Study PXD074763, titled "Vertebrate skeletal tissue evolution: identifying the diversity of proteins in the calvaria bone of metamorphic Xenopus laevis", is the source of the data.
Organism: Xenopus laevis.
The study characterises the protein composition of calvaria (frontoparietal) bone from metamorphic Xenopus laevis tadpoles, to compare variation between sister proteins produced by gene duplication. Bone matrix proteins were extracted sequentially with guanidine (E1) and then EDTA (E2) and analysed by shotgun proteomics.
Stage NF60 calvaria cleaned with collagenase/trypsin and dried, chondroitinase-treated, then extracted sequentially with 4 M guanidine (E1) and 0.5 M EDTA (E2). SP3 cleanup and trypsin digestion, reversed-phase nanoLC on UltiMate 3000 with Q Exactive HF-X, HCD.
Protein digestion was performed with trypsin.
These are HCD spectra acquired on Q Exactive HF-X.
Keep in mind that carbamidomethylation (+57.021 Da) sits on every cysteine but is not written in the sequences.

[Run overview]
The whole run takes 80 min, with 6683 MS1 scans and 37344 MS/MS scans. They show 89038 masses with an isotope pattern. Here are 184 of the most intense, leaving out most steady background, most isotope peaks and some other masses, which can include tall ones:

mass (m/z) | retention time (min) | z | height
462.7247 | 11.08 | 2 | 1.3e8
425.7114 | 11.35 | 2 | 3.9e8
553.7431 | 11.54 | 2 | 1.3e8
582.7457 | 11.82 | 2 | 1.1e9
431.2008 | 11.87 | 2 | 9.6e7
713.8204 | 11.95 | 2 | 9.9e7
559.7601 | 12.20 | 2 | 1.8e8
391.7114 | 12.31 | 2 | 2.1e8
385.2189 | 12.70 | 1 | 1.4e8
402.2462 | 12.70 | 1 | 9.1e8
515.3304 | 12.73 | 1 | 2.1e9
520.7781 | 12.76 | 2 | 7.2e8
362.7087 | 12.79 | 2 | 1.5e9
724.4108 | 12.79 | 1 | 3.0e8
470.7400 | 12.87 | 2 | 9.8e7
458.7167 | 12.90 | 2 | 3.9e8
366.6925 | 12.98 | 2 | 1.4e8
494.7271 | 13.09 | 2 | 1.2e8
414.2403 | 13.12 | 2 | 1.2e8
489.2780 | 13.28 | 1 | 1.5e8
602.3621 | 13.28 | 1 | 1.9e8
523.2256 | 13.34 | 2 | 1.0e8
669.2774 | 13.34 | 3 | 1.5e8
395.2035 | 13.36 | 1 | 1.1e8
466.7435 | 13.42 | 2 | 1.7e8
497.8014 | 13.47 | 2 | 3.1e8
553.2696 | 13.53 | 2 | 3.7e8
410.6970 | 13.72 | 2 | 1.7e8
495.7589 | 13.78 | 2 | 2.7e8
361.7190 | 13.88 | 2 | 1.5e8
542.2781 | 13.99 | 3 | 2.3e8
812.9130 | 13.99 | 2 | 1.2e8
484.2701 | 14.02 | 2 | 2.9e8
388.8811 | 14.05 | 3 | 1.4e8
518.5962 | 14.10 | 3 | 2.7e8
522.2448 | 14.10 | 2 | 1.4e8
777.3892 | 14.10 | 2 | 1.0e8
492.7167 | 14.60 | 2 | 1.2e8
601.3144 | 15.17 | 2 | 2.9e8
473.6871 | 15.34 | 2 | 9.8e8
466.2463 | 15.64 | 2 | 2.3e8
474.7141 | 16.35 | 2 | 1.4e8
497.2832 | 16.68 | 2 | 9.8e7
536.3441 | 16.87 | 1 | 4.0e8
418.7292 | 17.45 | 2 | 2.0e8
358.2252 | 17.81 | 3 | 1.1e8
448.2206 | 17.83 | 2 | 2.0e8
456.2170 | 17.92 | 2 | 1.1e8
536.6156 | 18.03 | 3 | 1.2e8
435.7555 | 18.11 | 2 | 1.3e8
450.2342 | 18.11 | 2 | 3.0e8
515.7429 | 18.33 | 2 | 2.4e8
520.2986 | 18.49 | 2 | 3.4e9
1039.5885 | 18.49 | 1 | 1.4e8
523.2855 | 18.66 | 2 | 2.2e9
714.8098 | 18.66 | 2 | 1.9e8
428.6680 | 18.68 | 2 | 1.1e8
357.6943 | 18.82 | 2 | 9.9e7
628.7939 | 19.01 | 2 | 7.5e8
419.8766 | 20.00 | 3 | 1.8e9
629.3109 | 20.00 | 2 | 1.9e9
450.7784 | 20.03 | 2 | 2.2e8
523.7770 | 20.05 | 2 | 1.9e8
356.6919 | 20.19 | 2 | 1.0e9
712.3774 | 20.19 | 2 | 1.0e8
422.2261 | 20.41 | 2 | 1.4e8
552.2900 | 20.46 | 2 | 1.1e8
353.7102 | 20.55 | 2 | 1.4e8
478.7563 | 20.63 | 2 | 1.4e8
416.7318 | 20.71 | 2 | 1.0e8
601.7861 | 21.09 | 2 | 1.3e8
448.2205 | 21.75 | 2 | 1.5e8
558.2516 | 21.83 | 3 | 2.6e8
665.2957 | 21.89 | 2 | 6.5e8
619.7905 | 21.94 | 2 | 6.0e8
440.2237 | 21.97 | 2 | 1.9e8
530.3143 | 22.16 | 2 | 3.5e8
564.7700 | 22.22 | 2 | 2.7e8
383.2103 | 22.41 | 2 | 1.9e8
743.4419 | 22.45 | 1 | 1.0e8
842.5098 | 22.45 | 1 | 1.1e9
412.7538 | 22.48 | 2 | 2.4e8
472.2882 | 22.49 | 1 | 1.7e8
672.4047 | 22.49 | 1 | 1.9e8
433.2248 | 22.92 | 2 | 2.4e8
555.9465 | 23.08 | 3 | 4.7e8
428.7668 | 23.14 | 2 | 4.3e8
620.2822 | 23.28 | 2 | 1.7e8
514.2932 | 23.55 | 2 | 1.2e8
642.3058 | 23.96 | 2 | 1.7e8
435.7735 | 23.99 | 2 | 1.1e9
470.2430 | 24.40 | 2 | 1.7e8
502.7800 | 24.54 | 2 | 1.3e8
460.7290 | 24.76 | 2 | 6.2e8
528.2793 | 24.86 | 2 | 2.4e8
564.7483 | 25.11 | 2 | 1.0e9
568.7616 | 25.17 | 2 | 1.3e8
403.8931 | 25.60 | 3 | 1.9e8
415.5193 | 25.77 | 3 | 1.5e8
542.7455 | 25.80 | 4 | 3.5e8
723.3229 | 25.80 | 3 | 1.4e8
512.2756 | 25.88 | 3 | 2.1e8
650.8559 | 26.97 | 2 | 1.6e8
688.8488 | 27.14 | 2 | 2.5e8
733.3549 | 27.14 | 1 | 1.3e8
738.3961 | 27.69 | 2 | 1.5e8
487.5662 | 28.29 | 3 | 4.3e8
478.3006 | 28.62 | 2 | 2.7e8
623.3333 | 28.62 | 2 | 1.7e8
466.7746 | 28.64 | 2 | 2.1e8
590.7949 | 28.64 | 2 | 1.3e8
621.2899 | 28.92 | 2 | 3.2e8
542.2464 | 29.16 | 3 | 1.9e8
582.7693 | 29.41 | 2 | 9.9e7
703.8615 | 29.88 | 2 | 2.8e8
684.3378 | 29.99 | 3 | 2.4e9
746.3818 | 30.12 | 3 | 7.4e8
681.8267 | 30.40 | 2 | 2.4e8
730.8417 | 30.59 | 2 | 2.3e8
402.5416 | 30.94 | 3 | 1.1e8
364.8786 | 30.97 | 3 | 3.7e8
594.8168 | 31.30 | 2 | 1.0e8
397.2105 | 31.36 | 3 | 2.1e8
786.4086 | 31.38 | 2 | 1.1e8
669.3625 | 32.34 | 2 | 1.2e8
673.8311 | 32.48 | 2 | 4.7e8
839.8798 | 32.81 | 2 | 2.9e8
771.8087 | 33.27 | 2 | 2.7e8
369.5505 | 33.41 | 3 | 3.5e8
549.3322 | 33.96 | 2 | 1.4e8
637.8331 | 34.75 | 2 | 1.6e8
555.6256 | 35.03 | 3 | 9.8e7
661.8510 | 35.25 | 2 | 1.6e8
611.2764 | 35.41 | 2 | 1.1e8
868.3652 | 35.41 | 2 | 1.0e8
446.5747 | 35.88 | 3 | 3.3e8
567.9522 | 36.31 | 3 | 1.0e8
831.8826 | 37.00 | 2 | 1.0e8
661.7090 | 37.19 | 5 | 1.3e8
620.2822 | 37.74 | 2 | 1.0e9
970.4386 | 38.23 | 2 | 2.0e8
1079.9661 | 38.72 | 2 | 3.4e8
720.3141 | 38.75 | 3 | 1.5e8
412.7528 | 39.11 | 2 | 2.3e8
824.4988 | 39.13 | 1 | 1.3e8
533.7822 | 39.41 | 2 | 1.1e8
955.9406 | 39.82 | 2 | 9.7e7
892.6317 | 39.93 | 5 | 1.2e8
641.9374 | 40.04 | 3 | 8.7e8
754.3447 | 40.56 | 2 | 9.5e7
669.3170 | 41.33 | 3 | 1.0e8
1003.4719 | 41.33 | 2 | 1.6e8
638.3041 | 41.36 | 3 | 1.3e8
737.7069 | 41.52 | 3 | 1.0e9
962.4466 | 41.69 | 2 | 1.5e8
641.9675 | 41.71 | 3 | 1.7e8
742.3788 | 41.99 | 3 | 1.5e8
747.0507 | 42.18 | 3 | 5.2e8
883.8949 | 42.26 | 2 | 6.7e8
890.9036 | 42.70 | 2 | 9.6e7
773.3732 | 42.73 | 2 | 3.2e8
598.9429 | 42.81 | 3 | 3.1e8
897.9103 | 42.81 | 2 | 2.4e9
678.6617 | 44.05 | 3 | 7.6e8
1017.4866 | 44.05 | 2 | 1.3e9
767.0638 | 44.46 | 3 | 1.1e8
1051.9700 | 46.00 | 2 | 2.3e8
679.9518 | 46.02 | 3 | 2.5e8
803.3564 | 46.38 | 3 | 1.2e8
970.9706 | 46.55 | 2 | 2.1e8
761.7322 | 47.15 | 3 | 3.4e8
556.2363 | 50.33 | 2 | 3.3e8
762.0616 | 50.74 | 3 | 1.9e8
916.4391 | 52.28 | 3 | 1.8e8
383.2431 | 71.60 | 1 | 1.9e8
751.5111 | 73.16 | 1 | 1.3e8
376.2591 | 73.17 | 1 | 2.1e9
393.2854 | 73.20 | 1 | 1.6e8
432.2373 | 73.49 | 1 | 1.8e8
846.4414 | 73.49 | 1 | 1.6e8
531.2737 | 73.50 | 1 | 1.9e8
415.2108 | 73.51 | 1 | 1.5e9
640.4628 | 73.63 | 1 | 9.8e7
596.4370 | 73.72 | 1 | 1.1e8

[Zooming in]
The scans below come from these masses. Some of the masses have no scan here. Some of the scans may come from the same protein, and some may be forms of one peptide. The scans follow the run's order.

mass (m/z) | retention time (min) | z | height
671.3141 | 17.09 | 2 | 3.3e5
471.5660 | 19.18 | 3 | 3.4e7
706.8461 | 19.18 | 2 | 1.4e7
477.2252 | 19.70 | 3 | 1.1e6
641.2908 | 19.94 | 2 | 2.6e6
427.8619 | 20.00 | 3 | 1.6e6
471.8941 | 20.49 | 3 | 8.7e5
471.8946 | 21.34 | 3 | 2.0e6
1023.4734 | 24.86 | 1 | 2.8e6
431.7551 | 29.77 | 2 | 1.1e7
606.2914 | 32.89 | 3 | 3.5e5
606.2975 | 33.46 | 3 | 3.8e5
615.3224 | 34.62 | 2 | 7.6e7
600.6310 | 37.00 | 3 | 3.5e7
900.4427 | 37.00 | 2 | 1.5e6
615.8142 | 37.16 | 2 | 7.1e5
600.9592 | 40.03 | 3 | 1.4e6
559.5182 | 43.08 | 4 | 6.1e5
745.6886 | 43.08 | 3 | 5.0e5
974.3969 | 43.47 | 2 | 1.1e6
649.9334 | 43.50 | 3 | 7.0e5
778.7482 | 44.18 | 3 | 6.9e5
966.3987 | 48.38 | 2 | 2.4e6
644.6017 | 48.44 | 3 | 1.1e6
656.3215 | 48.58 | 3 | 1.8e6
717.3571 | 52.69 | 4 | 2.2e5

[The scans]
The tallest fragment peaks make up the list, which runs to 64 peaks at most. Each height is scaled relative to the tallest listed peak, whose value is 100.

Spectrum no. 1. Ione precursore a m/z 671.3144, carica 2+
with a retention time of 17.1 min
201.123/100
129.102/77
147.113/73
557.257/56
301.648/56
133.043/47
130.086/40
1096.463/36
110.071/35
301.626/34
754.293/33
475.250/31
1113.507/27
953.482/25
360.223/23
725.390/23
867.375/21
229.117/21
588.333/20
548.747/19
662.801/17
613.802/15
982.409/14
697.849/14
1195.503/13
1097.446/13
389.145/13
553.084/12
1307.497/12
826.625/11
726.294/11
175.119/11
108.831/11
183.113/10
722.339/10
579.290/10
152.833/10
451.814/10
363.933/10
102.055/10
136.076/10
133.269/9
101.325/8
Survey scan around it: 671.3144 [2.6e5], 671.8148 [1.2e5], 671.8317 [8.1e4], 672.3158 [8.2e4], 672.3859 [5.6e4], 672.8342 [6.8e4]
Interpretation: DLCNNHIDNVK
Probability correct: 0.99
Source protein: Osteomodulin (LOC108714577, A0A8J0V3M4)
Peak assignments: immonium H (110.071); y1-18 (129.102); y1-17 (130.086); immonium C(cam) (133.043); y1 (147.113); a2 (201.123); b2 (229.117); y3 (360.223); b3 (389.145); y4 (475.250); y9-17^2 (548.747); y9^2 (557.257); y5 (588.333); y10^2 (613.802); prec-17^2 (662.801); y6 (725.390); a6 (726.294); b6 (754.293); b7 (867.375); y8 (953.482); b8 (982.409); y9 (1113.507); b10 (1195.503)

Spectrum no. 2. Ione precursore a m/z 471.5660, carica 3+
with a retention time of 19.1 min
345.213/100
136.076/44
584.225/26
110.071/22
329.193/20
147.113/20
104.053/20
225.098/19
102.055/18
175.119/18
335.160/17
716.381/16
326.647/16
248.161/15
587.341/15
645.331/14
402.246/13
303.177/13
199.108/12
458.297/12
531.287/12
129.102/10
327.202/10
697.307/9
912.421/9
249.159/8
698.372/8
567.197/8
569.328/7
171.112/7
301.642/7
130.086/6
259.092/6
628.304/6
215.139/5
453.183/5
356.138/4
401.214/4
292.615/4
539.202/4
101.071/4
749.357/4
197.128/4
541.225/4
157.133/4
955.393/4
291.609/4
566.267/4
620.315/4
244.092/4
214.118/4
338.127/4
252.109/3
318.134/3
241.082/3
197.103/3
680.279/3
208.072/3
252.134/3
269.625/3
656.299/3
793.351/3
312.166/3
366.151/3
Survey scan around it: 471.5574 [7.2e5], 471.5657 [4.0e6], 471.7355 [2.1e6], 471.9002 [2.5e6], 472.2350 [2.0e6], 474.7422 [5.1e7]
Interpretation: MSHNNLEEIPTK
Probability correct: 0.99
Source protein: Osteomodulin (LOC108714577, A0A8J0V3M4)
Peak assignments: immonium E (102.055); immonium M (104.053); immonium H (110.071); y1-18 (129.102); y1-17 (130.086); y1 (147.113); int PT-28 (171.112); int SH-28 (197.103); int PT (199.108); int SH (225.098); int EE-18 (241.082); y2 (248.161); int HN (252.109); int EE (259.092); b5^2 (292.615); y3-18 (327.202); b3-18 (338.127); y3 (345.213); b3 (356.138); int HNN (366.151); int SHNN (453.183); y4 (458.297); b5-17 (567.197); y5-18 (569.328); b5 (584.225); y5 (587.341); b6-17 (680.279); b6 (697.307); y6-18 (698.372); y6 (716.381); b8 (955.393)

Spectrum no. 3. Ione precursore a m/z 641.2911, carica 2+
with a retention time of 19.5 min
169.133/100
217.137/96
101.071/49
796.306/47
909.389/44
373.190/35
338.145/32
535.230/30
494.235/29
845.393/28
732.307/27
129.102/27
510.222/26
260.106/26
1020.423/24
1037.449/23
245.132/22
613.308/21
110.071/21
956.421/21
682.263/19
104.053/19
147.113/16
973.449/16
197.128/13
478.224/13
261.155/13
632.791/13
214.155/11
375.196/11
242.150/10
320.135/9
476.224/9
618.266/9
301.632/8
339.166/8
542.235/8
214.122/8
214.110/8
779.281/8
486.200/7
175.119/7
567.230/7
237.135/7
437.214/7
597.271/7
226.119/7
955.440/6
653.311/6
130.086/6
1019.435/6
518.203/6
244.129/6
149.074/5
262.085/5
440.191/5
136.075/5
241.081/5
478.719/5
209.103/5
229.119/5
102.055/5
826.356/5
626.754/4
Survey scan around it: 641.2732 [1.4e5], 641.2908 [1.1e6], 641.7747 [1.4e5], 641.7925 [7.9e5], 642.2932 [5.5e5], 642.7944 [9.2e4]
Interpretation: LMQLNM(ox)CNNK
Probability correct: 0.99
Source protein: Osteomodulin (LOC108714577, A0A8J0V3M4)
Peak assignments: immonium Q (101.071); immonium M (104.053); y1-18 (129.102); y1-17 (130.086); y1 (147.113); a2 (217.137); y2-17 (244.129); b2 (245.132); y2 (261.155); b3 (373.190); y3 (375.196); y4-17 (518.203); y4 (535.230); y5-64 (618.266); y5 (682.263); y6-64 (732.307); y6-17 (779.281); y6 (796.306); y7-64 (845.393); y7 (909.389); y8-64 (973.449); y8-17 (1020.423); y8 (1037.449)

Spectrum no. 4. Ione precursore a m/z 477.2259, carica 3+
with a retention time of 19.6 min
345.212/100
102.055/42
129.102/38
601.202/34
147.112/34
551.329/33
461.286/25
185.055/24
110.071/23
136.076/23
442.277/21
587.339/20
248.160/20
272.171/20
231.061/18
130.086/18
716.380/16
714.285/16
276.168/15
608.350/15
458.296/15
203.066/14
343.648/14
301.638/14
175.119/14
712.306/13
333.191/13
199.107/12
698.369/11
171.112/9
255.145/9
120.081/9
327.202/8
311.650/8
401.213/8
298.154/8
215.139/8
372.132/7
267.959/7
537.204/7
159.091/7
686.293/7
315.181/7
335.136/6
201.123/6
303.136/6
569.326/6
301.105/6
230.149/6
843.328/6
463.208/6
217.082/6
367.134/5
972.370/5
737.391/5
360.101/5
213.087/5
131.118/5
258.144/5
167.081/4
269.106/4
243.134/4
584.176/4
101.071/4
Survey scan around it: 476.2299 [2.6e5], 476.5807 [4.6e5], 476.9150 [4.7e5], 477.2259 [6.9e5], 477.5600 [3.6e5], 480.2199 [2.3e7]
Against scan 2, the neutral mass is about 16.98 Da heavier. The peaks in common include that scan's y1, y2, y3, y4, y5 and y6. Shifted by that mass, divided by the ion's charge: scan 2's b5 to 601.202, b5^2 to 301.105, b6 to 714.285, b8 to 972.370.
Interpretation: M(ox)SHNN(deam)LEEIPTK
Probability correct: 0.55
Next best: M(ox)SHN(deam)NLEEIPTK (prob. 0.35); MSH(ox)N(deam)NLEEIPTK (prob. 0.05)
Too few site-determining ions to place the modification firmly.
Source protein: Osteomodulin (LOC108714577, A0A8J0V3M4)
Peak assignments for the leading candidate: immonium E (102.055); immonium H (110.071); y1-18 (129.102); y1-17 (130.086); y1 (147.112); y2-18 (230.149); y2 (248.160); b5^2 (301.105); y3-18 (327.202); y3 (345.212); int HNN(deam) (367.134); b3 (372.132); y4 (458.296); b5-64 (537.204); y5-18 (569.326); b5-17 (584.176); y5 (587.339); b5 (601.202); a6 (686.293); y6-18 (698.369); b6 (714.285); y6 (716.380); b7 (843.328); b8 (972.370)

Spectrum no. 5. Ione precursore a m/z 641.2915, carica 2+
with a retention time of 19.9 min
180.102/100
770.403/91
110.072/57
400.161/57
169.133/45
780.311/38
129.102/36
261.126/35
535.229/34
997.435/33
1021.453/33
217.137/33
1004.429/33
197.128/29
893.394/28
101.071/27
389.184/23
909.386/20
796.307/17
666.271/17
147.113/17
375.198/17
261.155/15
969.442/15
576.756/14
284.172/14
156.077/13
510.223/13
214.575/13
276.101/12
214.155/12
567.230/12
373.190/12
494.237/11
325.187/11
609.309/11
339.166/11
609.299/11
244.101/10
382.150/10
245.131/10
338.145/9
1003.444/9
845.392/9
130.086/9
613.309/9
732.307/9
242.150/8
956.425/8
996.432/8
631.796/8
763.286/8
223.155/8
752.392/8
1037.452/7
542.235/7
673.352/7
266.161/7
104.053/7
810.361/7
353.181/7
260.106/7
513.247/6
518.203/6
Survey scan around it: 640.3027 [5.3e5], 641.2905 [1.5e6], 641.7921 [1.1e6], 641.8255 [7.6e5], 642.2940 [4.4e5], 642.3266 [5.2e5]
Same precursor as scan 3 and at about the same time. A modification may sit on another residue here, which would move the fragments between the two sites. The peaks in common include scan 3's y1, y2, y3 and y4.
Interpretation: LM(ox)QLNMCNNK
Probability correct: 0.99
Source protein: Osteomodulin (LOC108714577, A0A8J0V3M4)
Peak assignments: immonium Q (101.071); immonium M (104.053); y1-18 (129.102); y1-17 (130.086); y1 (147.113); b2-64 (197.128); b2 (261.126); y2 (261.155); b3-64 (325.187); y3 (375.198); y6-17^2 (382.150); b3 (389.184); y4-17 (518.203); y4 (535.229); y5 (666.271); y6-17 (763.286); y6 (780.311); y7 (893.394); y8-17 (1004.429); y8 (1021.453)

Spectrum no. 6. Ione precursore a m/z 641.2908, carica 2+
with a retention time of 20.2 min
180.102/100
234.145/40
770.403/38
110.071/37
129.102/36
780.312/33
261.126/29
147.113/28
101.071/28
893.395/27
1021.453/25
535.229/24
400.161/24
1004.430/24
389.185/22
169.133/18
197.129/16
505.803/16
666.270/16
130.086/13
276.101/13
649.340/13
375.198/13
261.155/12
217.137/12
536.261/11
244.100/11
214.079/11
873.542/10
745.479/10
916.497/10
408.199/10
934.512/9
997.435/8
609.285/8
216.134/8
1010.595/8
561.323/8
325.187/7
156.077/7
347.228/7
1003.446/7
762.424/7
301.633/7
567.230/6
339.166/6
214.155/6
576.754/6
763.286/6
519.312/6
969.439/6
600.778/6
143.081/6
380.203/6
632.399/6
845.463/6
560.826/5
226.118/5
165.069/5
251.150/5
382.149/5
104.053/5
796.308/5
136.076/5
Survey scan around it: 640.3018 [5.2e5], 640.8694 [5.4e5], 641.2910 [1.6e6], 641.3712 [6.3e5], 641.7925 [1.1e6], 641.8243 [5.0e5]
Same precursor as scan 3. A modification may sit on another residue here, which would move the fragments between the two sites. The peaks in common include scan 3's y1, y2, y3 and y4.
Interpretation: LM(ox)QLNMCNNK
Probability correct: 0.99
Source protein: Osteomodulin (LOC108714577, A0A8J0V3M4)
Peak assignments: immonium Q (101.071); immonium M (104.053); y1-18 (129.102); y1-17 (130.086); y1 (147.113); b2-64 (197.129); b2 (261.126); y2 (261.155); b3-64 (325.187); y3 (375.198); y6-17^2 (382.149); b3 (389.185); y4 (535.229); y5 (666.270); y6-17 (763.286); y6 (780.312); y7 (893.395); y8-17 (1004.430); y8 (1021.453)
Likely also present: AAQHQILTAISK/2 at m/z 640.87, with b2 (143.081); y2 (234.145); y3 (347.228); b4 (408.199); y5 (519.312); b5 (536.261); y6 (632.399); b6 (649.340); y7 (745.479); b7 (762.424); y8 (873.542); b9 (934.512); y9 (1010.595)

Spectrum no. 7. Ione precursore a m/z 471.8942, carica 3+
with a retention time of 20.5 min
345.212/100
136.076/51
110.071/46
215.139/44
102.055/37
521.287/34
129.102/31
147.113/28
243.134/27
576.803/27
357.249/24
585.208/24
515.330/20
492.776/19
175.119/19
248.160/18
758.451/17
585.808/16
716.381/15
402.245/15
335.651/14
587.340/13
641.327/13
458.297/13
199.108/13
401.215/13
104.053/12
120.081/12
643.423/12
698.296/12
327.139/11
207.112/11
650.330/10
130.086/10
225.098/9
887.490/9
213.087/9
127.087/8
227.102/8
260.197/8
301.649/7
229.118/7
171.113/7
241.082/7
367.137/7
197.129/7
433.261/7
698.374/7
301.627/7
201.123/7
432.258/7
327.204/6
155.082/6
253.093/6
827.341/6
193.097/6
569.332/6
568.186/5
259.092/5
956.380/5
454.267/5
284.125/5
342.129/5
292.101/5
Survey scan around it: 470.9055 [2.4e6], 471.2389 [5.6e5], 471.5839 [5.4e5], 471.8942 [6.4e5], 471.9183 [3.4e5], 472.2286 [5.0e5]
Interpretation: MSHNN(deam)LEEIPTK
Probability correct: 0.50
Next best: MSHN(deam)NLEEIPTK (prob. 0.45)
Too few site-determining ions to place the modification firmly.
Source protein: Osteomodulin (LOC108714577, A0A8J0V3M4)
Peak assignments for the leading candidate: immonium E (102.055); immonium M (104.053); immonium H (110.071); y1-18 (129.102); y1-17 (130.086); y1 (147.113); y2 (248.160); y3-18 (327.204); y3 (345.212); int HNN(deam) (367.137); y4 (458.297); b5-17 (568.186); y5-18 (569.332); b5 (585.208); y5 (587.340); b6 (698.296); y6-18 (698.374); y6 (716.381); b7 (827.341); b8 (956.380)

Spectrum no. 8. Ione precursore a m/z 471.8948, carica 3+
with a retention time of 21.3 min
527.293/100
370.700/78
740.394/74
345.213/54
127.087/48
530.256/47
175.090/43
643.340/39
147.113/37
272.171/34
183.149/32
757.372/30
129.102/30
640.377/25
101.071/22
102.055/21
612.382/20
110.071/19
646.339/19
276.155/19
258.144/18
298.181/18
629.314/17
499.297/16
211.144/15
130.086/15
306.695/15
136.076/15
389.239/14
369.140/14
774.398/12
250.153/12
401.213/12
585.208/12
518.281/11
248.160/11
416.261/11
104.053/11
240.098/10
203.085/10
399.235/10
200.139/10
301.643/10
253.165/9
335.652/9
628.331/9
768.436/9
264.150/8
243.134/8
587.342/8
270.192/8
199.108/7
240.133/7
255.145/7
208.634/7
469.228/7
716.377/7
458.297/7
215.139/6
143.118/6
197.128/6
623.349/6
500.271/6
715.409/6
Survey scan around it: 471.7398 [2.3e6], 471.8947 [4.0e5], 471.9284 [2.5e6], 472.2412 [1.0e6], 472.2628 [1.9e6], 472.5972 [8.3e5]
Interpretation: MSHNN(deam)LEEIPTK
Probability correct: 0.45
Next best: MSHN(deam)NLEEIPTK (prob. 0.40)
Too few site-determining ions to place the modification firmly.
Source protein: Osteomodulin (LOC108714577, A0A8J0V3M4)
Peak assignments for the leading candidate: immonium E (102.055); immonium M (104.053); immonium H (110.071); y1-18 (129.102); y1-17 (130.086); y1 (147.113); y2 (248.160); y3 (345.213); y4 (458.297); b5 (585.208); y5 (587.342); y6 (716.377)

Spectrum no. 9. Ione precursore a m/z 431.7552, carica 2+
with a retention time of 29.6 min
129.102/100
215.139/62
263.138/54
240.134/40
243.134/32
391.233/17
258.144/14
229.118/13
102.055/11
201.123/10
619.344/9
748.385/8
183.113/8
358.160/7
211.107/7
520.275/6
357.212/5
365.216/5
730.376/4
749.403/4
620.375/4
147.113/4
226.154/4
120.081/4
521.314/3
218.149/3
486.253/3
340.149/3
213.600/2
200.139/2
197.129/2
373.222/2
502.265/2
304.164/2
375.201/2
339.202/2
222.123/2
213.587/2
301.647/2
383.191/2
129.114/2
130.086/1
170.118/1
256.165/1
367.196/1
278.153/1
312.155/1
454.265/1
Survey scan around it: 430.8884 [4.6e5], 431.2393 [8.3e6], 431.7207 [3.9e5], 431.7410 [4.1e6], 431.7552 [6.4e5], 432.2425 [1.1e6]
Interpretation: IEVGVFAK
Probability correct: 0.98
Source protein: Osteomodulin (LOC108714577, A0A8J0V3M4)
Peak assignments: immonium E (102.055); immonium F (120.081); y1-18 (129.102); y1-17 (130.086); y1 (147.113); y2-18 (200.139); y2-17 (201.123); a2 (215.139); y2 (218.149); b2 (243.134); int VGV (256.165); int GVF (304.164); y3 (365.216); int GVFA (375.201); y6 (620.375)

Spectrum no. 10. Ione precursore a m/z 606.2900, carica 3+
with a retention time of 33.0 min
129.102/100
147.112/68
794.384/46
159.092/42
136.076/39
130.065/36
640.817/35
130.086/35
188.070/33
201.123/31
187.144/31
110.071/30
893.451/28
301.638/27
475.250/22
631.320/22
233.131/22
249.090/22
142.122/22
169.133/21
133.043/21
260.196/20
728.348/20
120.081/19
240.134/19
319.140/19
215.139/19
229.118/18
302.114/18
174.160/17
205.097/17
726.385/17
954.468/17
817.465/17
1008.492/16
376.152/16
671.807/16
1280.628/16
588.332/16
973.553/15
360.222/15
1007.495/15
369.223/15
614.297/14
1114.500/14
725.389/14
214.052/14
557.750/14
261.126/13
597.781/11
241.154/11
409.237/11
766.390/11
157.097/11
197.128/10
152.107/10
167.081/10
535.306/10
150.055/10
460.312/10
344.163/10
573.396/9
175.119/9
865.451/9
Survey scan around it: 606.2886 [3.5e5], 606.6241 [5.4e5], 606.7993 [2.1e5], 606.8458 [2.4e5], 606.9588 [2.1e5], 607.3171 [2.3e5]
Compared with scan 1, this peptide measures about 475.23 Da heavier. Shared peaks include that scan's y1, y3, y5 and y6.
Interpretation: LTM(ox)LDLCN(deam)NHIDNVK
Probability correct: 0.60
Next best: LTM(ox)LDLCNN(deam)HIDNVK (prob. 0.35)
Too few site-determining ions to place the modification firmly.
Source protein: Osteomodulin (LOC108714577, A0A8J0V3M4)
Peak assignments for the leading candidate: immonium H (110.071); y1-18 (129.102); y1-17 (130.086); immonium C(cam) (133.043); y1 (147.112); a2 (187.144); b2-18 (197.128); b2 (215.139); b3-18 (344.163); y3 (360.222); int M(ox)LD (376.152); b4 (475.250); y9^2 (557.750); y5 (588.332); y10^2 (614.297); b11^2 (671.807); y6 (725.389); y12^2 (728.348); y8 (954.468); y9 (1114.500)

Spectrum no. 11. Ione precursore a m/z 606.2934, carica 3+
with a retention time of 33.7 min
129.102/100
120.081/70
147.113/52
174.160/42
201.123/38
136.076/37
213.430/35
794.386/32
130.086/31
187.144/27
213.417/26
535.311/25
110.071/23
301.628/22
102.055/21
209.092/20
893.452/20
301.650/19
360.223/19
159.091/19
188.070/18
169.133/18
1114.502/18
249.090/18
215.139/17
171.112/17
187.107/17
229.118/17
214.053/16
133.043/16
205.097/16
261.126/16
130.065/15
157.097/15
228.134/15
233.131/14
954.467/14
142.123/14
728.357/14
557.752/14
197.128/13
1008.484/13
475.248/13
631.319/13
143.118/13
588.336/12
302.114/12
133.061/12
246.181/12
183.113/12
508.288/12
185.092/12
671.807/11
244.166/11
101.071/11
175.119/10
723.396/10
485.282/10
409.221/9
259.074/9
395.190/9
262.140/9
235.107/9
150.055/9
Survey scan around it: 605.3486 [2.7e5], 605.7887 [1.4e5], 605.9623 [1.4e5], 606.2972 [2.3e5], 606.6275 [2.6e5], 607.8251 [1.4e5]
Relative to scan 1, the neutral mass is about 475.24 Da heavier. Shared peaks include that scan's y1, y3, y4 and y5.
Interpretation: LTM(ox)LDLCN(deam)NHIDNVK
Probability correct: 0.65
Next best: LTM(ox)LDLCNN(deam)HIDNVK (prob. 0.30)
Too few site-determining ions to place the modification firmly.
Source protein: Osteomodulin (LOC108714577, A0A8J0V3M4)
Peak assignments for the leading candidate: immonium H (110.071); y1-18 (129.102); y1-17 (130.086); immonium C(cam) (133.043); y1 (147.113); a2 (187.144); b2-18 (197.128); b2 (215.139); y2 (246.181); y3 (360.223); y4 (475.248); y9^2 (557.752); y5 (588.336); b11^2 (671.807); y12^2 (728.357); y8 (954.467); y9 (1114.502)

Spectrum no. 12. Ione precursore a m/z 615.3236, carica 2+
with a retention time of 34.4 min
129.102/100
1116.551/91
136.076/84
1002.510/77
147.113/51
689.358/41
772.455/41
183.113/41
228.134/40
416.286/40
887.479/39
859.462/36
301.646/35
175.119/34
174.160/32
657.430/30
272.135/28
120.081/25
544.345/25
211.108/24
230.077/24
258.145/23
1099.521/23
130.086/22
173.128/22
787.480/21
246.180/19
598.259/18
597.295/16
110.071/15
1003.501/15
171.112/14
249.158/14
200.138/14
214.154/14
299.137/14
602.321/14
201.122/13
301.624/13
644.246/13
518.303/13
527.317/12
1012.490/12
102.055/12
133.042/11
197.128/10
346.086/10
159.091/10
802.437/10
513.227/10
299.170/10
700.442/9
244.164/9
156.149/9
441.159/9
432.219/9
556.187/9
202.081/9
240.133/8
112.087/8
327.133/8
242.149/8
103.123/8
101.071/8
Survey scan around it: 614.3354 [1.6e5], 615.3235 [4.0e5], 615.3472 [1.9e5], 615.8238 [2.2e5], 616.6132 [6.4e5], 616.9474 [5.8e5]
Interpretation: INDDDLQGLVK
Probability correct: 0.99
Source protein: Osteomodulin (LOC108714577, A0A8J0V3M4)
Peak assignments: immonium Q (101.071); y1-18 (129.102); y1-17 (130.086); y1 (147.113); a2 (200.138); b2-17 (211.108); b2 (228.134); y2 (246.180); int LQG (299.170); int DDD (346.086); y4 (416.286); b4-17 (441.159); y5-17 (527.317); y5 (544.345); b5-17 (556.187); y6 (657.430); y7 (772.455); y8 (887.479); y9 (1002.510); y10-17 (1099.521); y10 (1116.551)

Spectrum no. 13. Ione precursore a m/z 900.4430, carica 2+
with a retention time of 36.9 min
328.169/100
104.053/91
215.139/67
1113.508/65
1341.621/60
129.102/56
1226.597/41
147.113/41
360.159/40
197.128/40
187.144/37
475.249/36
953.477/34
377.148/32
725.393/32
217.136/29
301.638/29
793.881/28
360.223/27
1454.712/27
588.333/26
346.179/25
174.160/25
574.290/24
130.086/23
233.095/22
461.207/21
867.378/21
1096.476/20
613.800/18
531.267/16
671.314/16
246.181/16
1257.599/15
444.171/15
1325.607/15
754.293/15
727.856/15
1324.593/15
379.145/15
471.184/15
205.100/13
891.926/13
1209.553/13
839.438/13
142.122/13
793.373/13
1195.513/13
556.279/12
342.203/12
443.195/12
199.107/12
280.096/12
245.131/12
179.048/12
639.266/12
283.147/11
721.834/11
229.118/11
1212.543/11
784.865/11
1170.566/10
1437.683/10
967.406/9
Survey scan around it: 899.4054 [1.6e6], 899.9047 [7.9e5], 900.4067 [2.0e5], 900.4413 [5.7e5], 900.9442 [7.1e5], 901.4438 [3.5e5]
Relative to scan 1, the neutral mass is about 458.26 Da heavier. Shared peaks include scan 1's y1, y3, y4, y5, y6, y8, y9 and y10^2. Moved by the same mass: scan 1's b6 to 1212.543 (b10 here).
Interpretation: LTMLDLCNNHIDNVK
Probability correct: 0.99
Source protein: Osteomodulin (LOC108714577, A0A8J0V3M4)
Peak assignments: immonium M (104.053); y1-18 (129.102); y1-17 (130.086); y1 (147.113); a2 (187.144); b2-18 (197.128); int TM-28 (205.100); b2 (215.139); int ML-28 (217.136); int LD (229.118); int TM (233.095); int ML (245.131); y2 (246.181); b3-18 (328.169); int LDL (342.203); b3 (346.179); int MLD (360.159); y3 (360.223); int TMLD (461.207); y4 (475.249); b5-18 (556.279); b5 (574.290); y5 (588.333); y10^2 (613.800); y11^2 (671.314); y6 (725.393); y12^2 (727.856); y13-17^2 (784.865); y13^2 (793.373); y7 (839.438); prec-17^2 (891.926); y8 (953.477); y9-17 (1096.476); y9 (1113.508); b10-17 (1195.513); y10-17 (1209.553); b10 (1212.543); y10 (1226.597); y11-17 (1324.593); y11-17 M+1 (1325.607); y11 (1341.621); y12-17 (1437.683); y12 (1454.712)

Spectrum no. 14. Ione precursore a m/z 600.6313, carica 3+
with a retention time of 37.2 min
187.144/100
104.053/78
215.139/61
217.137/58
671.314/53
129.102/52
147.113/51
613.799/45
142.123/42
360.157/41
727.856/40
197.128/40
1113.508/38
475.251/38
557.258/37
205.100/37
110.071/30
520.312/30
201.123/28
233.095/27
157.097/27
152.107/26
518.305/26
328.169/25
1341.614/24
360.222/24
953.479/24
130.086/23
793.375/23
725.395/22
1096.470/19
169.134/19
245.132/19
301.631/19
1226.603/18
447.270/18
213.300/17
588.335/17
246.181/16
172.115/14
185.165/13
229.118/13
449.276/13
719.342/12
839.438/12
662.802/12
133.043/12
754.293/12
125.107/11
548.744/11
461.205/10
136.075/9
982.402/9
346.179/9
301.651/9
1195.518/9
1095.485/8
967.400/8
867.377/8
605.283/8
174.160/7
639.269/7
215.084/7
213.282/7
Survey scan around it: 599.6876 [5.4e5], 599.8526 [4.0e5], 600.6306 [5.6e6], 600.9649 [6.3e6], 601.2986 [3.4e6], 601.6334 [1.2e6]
Same neutral mass as scan 13, in a different charge state and at about the same time. The peaks in common include scan 13's y8, y9, y10, y10^2, y11, y11^2, y12^2 and y13^2.
Interpretation: LTMLDLCNNHIDNVK
Probability correct: 0.99
Source protein: Osteomodulin (LOC108714577, A0A8J0V3M4)
Peak assignments: immonium M (104.053); immonium H (110.071); y1-18 (129.102); y1-17 (130.086); immonium C(cam) (133.043); y1 (147.113); a2 (187.144); b2-18 (197.128); int LD-28 (201.123); int TM-28 (205.100); int TM-18 (215.084); b2 (215.139); int ML-28 (217.137); int LD (229.118); int TM (233.095); int ML (245.132); y2 (246.181); b3-18 (328.169); b3 (346.179); int MLD (360.157); y3 (360.222); int TMLD (461.205); y4 (475.251); y9-17^2 (548.744); y9^2 (557.258); y5 (588.335); y10-17^2 (605.283); y10^2 (613.799); y11-17^2 (662.802); y11^2 (671.314); y12-17^2 (719.342); y6 (725.395); y12^2 (727.856); y13^2 (793.375); y7 (839.438); y8 (953.479); y9 (1113.508); b10-17 (1195.518); y10 (1226.603); y11 (1341.614)

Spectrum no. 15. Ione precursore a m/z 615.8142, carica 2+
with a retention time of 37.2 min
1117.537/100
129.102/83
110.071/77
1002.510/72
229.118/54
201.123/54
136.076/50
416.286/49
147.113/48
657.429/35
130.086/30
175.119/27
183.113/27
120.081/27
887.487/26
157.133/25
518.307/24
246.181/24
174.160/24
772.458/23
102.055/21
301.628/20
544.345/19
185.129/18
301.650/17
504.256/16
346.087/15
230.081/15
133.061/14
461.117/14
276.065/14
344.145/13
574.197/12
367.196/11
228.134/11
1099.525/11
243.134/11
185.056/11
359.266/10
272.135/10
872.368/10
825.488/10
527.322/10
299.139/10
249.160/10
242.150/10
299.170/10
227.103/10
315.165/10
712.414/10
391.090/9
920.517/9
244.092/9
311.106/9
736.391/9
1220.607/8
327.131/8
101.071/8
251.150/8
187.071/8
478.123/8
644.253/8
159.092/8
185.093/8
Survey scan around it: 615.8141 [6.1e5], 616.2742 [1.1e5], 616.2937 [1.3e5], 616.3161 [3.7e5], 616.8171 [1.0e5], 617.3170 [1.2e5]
Relative to scan 12, the neutral mass is about 0.98 Da heavier. The peaks in common include scan 12's y1, y2, y4, y5, y6, y7, y8 and y9. Moved by the same mass: scan 12's b2 to 229.118, y10 to 1117.537.
Interpretation: IN(deam)DDDLQGLVK
Probability correct: 0.99
Source protein: Osteomodulin (LOC108714577, A0A8J0V3M4)
Peak assignments: immonium Q (101.071); y1-18 (129.102); y1-17 (130.086); y1 (147.113); a2 (201.123); b2 (229.118); int LQ (242.150); y2 (246.181); int LQG (299.170); b3 (344.145); int N(deam)DD (346.087); y3 (359.266); y4 (416.286); int N(deam)DDD (461.117); y5-17 (527.322); y5 (544.345); b5 (574.197); y6 (657.429); y7 (772.458); b8 (872.368); y8 (887.487); y9 (1002.510); y10-18 (1099.525); y10 (1117.537)

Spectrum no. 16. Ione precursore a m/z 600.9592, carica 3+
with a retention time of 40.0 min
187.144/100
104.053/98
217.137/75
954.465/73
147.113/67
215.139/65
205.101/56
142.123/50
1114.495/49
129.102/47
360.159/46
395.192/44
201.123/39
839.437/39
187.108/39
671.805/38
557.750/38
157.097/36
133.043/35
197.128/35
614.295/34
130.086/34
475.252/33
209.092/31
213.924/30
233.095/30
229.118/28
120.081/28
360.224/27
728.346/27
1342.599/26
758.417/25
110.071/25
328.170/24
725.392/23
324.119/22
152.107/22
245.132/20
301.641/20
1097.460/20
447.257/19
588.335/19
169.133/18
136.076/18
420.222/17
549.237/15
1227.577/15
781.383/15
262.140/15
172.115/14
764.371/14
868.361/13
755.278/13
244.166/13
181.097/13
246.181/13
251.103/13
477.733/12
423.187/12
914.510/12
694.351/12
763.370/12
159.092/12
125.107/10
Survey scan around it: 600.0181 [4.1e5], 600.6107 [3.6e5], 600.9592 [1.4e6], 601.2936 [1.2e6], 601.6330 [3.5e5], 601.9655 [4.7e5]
Relative to scan 14, this peptide measures about 0.98 Da heavier. Shared peaks include that scan's b2, y1, y2, y3, y4, y5, y6 and y7. Shifted by that mass, divided by the ion's charge: that scan's y8 to 954.465, y9 to 1114.495, y9^2 to 557.750, y10 to 1227.577, y10^2 to 614.295.
Interpretation: LTMLDLCN(deam)NHIDNVK
Probability correct: 0.98
Source protein: Osteomodulin (LOC108714577, A0A8J0V3M4)
Peak assignments: immonium M (104.053); immonium H (110.071); y1-18 (129.102); y1-17 (130.086); immonium C(cam) (133.043); y1 (147.113); a2 (187.144); b2-18 (197.128); int LD-28 (201.123); int TM-28 (205.101); b2 (215.139); int ML-28 (217.137); int LD (229.118); int TM (233.095); int ML (245.132); y2 (246.181); b3-18 (328.170); int MLD (360.159); y3 (360.224); y7^2 (420.222); y4 (475.252); y8^2 (477.733); y9-17^2 (549.237); y9^2 (557.750); y5 (588.335); y10^2 (614.295); y11^2 (671.805); y6 (725.392); y12^2 (728.346); y7 (839.437); y8 (954.465); y9-17 (1097.460); y9 (1114.495); y10 (1227.577); y11 (1342.599)

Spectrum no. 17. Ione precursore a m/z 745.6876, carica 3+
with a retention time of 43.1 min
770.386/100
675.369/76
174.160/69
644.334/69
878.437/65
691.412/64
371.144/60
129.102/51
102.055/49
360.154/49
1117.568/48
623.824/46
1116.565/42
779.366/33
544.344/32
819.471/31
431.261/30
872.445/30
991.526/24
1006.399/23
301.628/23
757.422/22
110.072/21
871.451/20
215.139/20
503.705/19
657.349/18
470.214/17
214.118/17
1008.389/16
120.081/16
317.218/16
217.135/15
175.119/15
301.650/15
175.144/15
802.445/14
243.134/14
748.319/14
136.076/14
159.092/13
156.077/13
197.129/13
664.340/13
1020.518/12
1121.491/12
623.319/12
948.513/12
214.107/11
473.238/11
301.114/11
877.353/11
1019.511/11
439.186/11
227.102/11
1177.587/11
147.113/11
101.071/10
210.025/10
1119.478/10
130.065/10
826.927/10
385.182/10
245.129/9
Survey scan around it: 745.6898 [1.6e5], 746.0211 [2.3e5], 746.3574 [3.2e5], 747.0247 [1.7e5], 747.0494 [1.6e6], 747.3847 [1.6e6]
Interpretation: MHHNDLEEIPFDLPGSVER
Probability correct: 0.99
Source protein: Osteomodulin (LOC108714577, A0A8J0V3M4)
Peak assignments: immonium E (102.055); immonium H (110.072); immonium F (120.081); y1 (175.119); int PFD (360.154); b7^2 (439.186); y4-17 (473.238); b8^2 (503.705); y6 (644.334); b6 (748.319); y7 (757.422); y8 (872.445); b7 (877.353); b8 (1006.399); y9 (1019.511); y9 M+1 (1020.518); y10 (1116.565); y10 M+1 (1117.568); b9 (1119.478)

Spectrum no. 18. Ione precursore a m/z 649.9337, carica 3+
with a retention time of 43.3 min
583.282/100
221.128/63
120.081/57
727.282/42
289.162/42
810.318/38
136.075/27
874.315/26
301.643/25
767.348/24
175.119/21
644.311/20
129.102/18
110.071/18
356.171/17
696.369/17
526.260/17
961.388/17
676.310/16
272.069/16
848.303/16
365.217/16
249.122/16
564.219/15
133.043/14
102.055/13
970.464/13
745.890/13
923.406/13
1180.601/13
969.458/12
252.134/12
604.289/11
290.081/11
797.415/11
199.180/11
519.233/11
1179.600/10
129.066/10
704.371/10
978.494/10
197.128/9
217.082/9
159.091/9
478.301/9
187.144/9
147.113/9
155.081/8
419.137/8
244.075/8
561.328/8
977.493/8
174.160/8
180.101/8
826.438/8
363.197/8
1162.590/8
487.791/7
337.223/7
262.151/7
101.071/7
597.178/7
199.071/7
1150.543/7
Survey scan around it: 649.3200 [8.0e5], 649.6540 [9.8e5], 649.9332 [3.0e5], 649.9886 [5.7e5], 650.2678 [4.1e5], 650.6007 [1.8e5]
Interpretation: ECFCPPGLIM(ox)YCDNR
Probability correct: 0.99
Source protein: Osteomodulin (LOC108714577, A0A8J0V3M4)
Peak assignments: a1 (102.055); immonium F (120.081); immonium C(cam) (133.043); immonium Y (136.075); y1 (175.119); int PPG (252.134); b2-18 (272.069); y2 (289.162); b2 (290.081); int PPGL (365.217); b3-18 (419.137); int PPGLI (478.301); y4 (564.219); b4 (597.178); y11-64^2 (644.311); y11^2 (676.310); y5 (727.282); y6-64 (810.318); b7 (848.303); y6 (874.315); y7-64 (923.406); b8 (961.388)
Likely also present: TFFAHYPIGDTLGYTSR/3 at m/z 649.32, with b2 (249.122); y2 (262.151); y3 (363.197); y4 (526.260); y5 (583.282); b5 (604.289); y6 (696.369); b6 (767.348); y7 (797.415); y9 (969.458); y11 (1179.600)

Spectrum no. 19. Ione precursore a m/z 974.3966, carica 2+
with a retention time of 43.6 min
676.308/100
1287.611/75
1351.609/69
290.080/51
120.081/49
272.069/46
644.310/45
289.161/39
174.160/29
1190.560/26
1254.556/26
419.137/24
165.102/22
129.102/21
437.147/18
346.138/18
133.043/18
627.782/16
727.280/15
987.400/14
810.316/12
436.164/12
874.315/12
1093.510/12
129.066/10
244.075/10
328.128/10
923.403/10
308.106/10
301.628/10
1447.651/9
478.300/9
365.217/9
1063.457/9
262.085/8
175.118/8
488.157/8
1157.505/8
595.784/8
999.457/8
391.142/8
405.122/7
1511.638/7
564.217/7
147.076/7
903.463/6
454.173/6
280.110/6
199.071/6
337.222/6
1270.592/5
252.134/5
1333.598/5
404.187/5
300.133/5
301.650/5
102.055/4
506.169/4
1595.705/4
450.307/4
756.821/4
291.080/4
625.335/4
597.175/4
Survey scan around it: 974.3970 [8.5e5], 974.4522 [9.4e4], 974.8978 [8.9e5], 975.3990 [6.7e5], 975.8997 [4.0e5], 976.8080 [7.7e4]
The same neutral mass as scan 18, in a different charge state and at about the same time. Recurring here: scan 18's b2, b4, y1, y2, y4, y5, y6 and y11^2.
Interpretation: ECFCPPGLIM(ox)YCDNR
Probability correct: 0.99
Source protein: Osteomodulin (LOC108714577, A0A8J0V3M4)
Peak assignments: a1 (102.055); immonium F (120.081); immonium C(cam) (133.043); y1 (175.118); int PPG (252.134); a2 (262.085); b2-18 (272.069); int CF-28 (280.110); y2 (289.161); b2 (290.080); int CF (308.106); int PPGL (365.217); y3 (404.187); b3-18 (419.137); b3 (437.147); int PPGLI (478.300); y4 (564.217); y10-64^2 (595.784); b4 (597.175); int PPGLIM(ox) (625.335); y10^2 (627.782); y11-64^2 (644.310); y11^2 (676.308); y5 (727.280); y6-64 (810.316); y6 (874.315); y7-64 (923.403); y7 (987.400); y9-64 (1093.510); y9 (1157.505); y10-64 (1190.560); y10 (1254.556); y11-64 (1287.611); y11-18 (1333.598); y11 (1351.609); y12 (1511.638)

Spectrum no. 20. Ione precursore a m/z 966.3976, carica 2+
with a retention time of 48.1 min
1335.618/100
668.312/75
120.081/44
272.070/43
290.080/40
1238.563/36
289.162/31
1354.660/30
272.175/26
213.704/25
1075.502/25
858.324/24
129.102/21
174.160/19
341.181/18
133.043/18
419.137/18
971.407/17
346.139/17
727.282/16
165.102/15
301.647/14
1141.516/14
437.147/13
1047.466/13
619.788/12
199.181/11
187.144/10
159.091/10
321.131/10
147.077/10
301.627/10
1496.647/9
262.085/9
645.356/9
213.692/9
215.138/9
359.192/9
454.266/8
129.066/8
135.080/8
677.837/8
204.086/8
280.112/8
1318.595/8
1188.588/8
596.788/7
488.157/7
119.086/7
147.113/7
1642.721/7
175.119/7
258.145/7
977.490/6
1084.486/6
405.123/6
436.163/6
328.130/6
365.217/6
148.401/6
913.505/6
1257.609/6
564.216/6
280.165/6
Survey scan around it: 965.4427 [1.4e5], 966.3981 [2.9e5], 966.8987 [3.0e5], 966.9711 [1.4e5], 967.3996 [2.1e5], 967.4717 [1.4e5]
Against scan 19, this peptide measures about 16.00 Da lighter. The peaks in common include that scan's b2, b3, y1, y2, y4 and y5. Moved by the same mass, divided by the ion's charge: that scan's y6 to 858.324, y7 to 971.407, y9 to 1141.516, y10 to 1238.563, y10^2 to 619.788.
Interpretation: ECFCPPGLIMYCDNR
Probability correct: 0.99
Source protein: Osteomodulin (LOC108714577, A0A8J0V3M4)
Peak assignments: immonium F (120.081); immonium C(cam) (133.043); y1 (175.119); a2 (262.085); b2-18 (272.070); y2 (289.162); b2 (290.080); int PPGL (365.217); b3-18 (419.137); b3 (437.147); y4 (564.216); y10^2 (619.788); y11^2 (668.312); y5 (727.282); y6 (858.324); y7 (971.407); y8 (1084.486); y9 (1141.516); y10 (1238.563); y11-17 (1318.595); y11 (1335.618); y13 (1642.721)

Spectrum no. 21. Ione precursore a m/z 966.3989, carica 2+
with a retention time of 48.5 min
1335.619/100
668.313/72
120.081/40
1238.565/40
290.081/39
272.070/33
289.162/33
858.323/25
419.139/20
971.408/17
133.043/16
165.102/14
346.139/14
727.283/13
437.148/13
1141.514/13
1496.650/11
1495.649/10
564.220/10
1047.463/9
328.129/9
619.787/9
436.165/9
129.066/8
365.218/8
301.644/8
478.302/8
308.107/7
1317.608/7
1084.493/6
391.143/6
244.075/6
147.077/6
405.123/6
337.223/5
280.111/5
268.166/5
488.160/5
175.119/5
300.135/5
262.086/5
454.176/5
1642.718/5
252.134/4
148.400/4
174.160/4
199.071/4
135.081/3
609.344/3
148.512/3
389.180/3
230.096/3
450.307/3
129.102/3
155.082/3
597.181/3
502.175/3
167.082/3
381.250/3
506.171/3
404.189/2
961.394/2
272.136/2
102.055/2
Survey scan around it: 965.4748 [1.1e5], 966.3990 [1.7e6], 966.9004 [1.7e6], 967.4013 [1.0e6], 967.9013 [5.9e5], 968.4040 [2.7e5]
Same precursor as scan 20 and at about the same time. Recurring here: that scan's y7, y8, y9, y10, y10^2, y11, y11^2 and y13.
Interpretation: ECFCPPGLIMYCDNR
Probability correct: 0.99
Source protein: Osteomodulin (LOC108714577, A0A8J0V3M4)
Peak assignments: a1 (102.055); immonium F (120.081); immonium C(cam) (133.043); int PG (155.082); y1 (175.119); int PPG (252.134); a2 (262.086); int PGL (268.166); b2-18 (272.070); y2-17 (272.136); int CF-28 (280.111); y2 (289.162); b2 (290.081); int CF (308.107); int PPGL (365.218); int PGLI (381.250); y3 (404.189); b3-18 (419.139); b3 (437.148); int PPGLI (478.302); y4 (564.220); b4 (597.181); int PPGLIM (609.344); y10^2 (619.787); y11^2 (668.313); y5 (727.283); y6 (858.323); b8 (961.394); y7 (971.408); y8 (1084.493); y9 (1141.514); y10 (1238.565); y11-18 (1317.608); y11 (1335.619); y12 (1495.649); y12 M+1 (1496.650); y13 (1642.718)

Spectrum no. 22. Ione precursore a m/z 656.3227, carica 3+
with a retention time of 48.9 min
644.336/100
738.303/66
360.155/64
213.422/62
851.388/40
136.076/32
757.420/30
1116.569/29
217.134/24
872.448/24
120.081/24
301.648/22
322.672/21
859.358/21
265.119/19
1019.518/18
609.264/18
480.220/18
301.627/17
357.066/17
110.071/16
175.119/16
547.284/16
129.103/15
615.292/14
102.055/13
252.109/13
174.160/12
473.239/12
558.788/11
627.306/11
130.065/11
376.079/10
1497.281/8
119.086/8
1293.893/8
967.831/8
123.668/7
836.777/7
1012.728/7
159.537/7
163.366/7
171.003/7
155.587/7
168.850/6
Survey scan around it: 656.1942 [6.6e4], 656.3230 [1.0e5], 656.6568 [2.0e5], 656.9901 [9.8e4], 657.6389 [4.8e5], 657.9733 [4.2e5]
Against scan 17, the neutral mass is about 268.09 Da lighter. Shared peaks include that scan's y1, y6, y7, y8, y9 and y10. Moved by the same mass: scan 17's b6 to 480.220 (b4 here), b7 to 609.264 (b5 here), b8 to 738.303 (b6 here), b9 to 851.388 (b7 here).
Interpretation: HNDLEEIPFDLPGSVER
Probability correct: 0.99
Source protein: Osteomodulin (LOC108714577, A0A8J0V3M4)
Peak assignments: immonium E (102.055); immonium H (110.071); immonium F (120.081); y1 (175.119); b2 (252.109); y6^2 (322.672); int PFD (360.155); y4-17 (473.239); b4 (480.220); y5 (547.284); y10^2 (558.788); b5 (609.264); y6-17 (627.306); y6 (644.336); b6 (738.303); y7 (757.420); b7 (851.388); y8 (872.448); y9 (1019.518); y10 (1116.569)

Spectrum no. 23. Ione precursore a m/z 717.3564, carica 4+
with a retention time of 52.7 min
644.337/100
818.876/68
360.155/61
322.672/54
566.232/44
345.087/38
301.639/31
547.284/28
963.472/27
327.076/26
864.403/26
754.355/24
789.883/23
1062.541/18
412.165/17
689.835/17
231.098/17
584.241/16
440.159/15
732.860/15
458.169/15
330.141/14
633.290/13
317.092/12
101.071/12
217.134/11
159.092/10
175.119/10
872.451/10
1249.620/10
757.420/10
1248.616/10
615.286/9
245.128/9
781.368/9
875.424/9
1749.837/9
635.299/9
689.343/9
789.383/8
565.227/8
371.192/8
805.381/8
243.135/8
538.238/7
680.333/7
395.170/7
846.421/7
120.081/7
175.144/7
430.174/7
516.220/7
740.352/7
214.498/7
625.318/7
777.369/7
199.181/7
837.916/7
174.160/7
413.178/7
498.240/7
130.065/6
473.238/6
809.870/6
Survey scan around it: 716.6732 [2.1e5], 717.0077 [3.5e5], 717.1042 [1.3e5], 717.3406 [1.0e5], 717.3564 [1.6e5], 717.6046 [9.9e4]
Interpretation: LEQIFMHHNDLEEIPFDLPGSVER picked at isotope +1
Probability correct: 0.99
Source protein: Osteomodulin (LOC108714577, A0A8J0V3M4)
Peak assignments: immonium Q (101.071); immonium F (120.081); y1 (175.119); b2 (243.135); y6^2 (322.672); int PFD (360.155); b3 (371.192); y4-17 (473.238); y5 (547.284); b10^2 (633.290); y6 (644.337); b11^2 (689.835); b12^2 (754.355); y7 (757.420); b13-18^2 (809.870); b13^2 (818.876); y8 (872.451); b14^2 (875.424); b14 (1749.837)

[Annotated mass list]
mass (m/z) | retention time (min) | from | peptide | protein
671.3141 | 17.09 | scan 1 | DLCNNHIDNVK | Osteomodulin (A0A8J0V3M4)
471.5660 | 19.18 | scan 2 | MSHNNLEEIPTK | Osteomodulin (A0A8J0V3M4)
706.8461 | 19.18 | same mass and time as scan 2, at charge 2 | MSHNNLEEIPTK | Osteomodulin (A0A8J0V3M4)
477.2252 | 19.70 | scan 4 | M(ox)SHNN(deam)LEEIPTK (site uncertain) | Osteomodulin (A0A8J0V3M4)
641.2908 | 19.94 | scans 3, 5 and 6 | LM(ox)QLNMCNNK | Osteomodulin (A0A8J0V3M4)
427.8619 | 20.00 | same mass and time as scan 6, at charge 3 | LM(ox)QLNMCNNK | Osteomodulin (A0A8J0V3M4)
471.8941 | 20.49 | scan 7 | MSHNN(deam)LEEIPTK (site uncertain) | Osteomodulin (A0A8J0V3M4)
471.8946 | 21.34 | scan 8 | MSHNN(deam)LEEIPTK (site uncertain) | Osteomodulin (A0A8J0V3M4)
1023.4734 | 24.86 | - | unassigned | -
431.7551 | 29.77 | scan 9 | IEVGVFAK | Osteomodulin (A0A8J0V3M4)
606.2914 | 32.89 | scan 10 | LTM(ox)LDLCN(deam)NHIDNVK (site uncertain) | Osteomodulin (A0A8J0V3M4)
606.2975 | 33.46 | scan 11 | LTM(ox)LDLCN(deam)NHIDNVK (site uncertain) | Osteomodulin (A0A8J0V3M4)
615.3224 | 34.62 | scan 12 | INDDDLQGLVK | Osteomodulin (A0A8J0V3M4)
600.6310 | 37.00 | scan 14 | LTMLDLCNNHIDNVK | Osteomodulin (A0A8J0V3M4)
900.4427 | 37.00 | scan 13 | LTMLDLCNNHIDNVK | Osteomodulin (A0A8J0V3M4)
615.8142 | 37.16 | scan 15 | IN(deam)DDDLQGLVK | Osteomodulin (A0A8J0V3M4)
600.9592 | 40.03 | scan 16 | LTMLDLCN(deam)NHIDNVK | Osteomodulin (A0A8J0V3M4)
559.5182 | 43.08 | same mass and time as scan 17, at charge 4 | MHHNDLEEIPFDLPGSVER | Osteomodulin (A0A8J0V3M4)
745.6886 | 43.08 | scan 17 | MHHNDLEEIPFDLPGSVER | Osteomodulin (A0A8J0V3M4)
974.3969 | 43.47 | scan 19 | ECFCPPGLIM(ox)YCDNR | Osteomodulin (A0A8J0V3M4)
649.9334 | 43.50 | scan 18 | ECFCPPGLIM(ox)YCDNR | Osteomodulin (A0A8J0V3M4)
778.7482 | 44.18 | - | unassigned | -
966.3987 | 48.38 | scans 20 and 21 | ECFCPPGLIMYCDNR | Osteomodulin (A0A8J0V3M4)
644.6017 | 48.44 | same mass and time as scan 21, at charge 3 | ECFCPPGLIMYCDNR | Osteomodulin (A0A8J0V3M4)
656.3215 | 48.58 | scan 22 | HNDLEEIPFDLPGSVER | Osteomodulin (A0A8J0V3M4)
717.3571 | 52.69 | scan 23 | LEQIFMHHNDLEEIPFDLPGSVER picked at isotope +1 | Osteomodulin (A0A8J0V3M4)

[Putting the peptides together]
- Scans 1, 2, 3, 4, 5, 6, 7, 8, 9, 10, 11, 12, 13, 14, 15, 16, 17, 18, 19, 20, 21, 22 and 23: 10 peptides of Osteomodulin (LOC108714577, A0A8J0V3M4). These scans cover residues 65-79, 130-137, 141-164, 175-200, 210-219 and 260-271 of its 416 residues.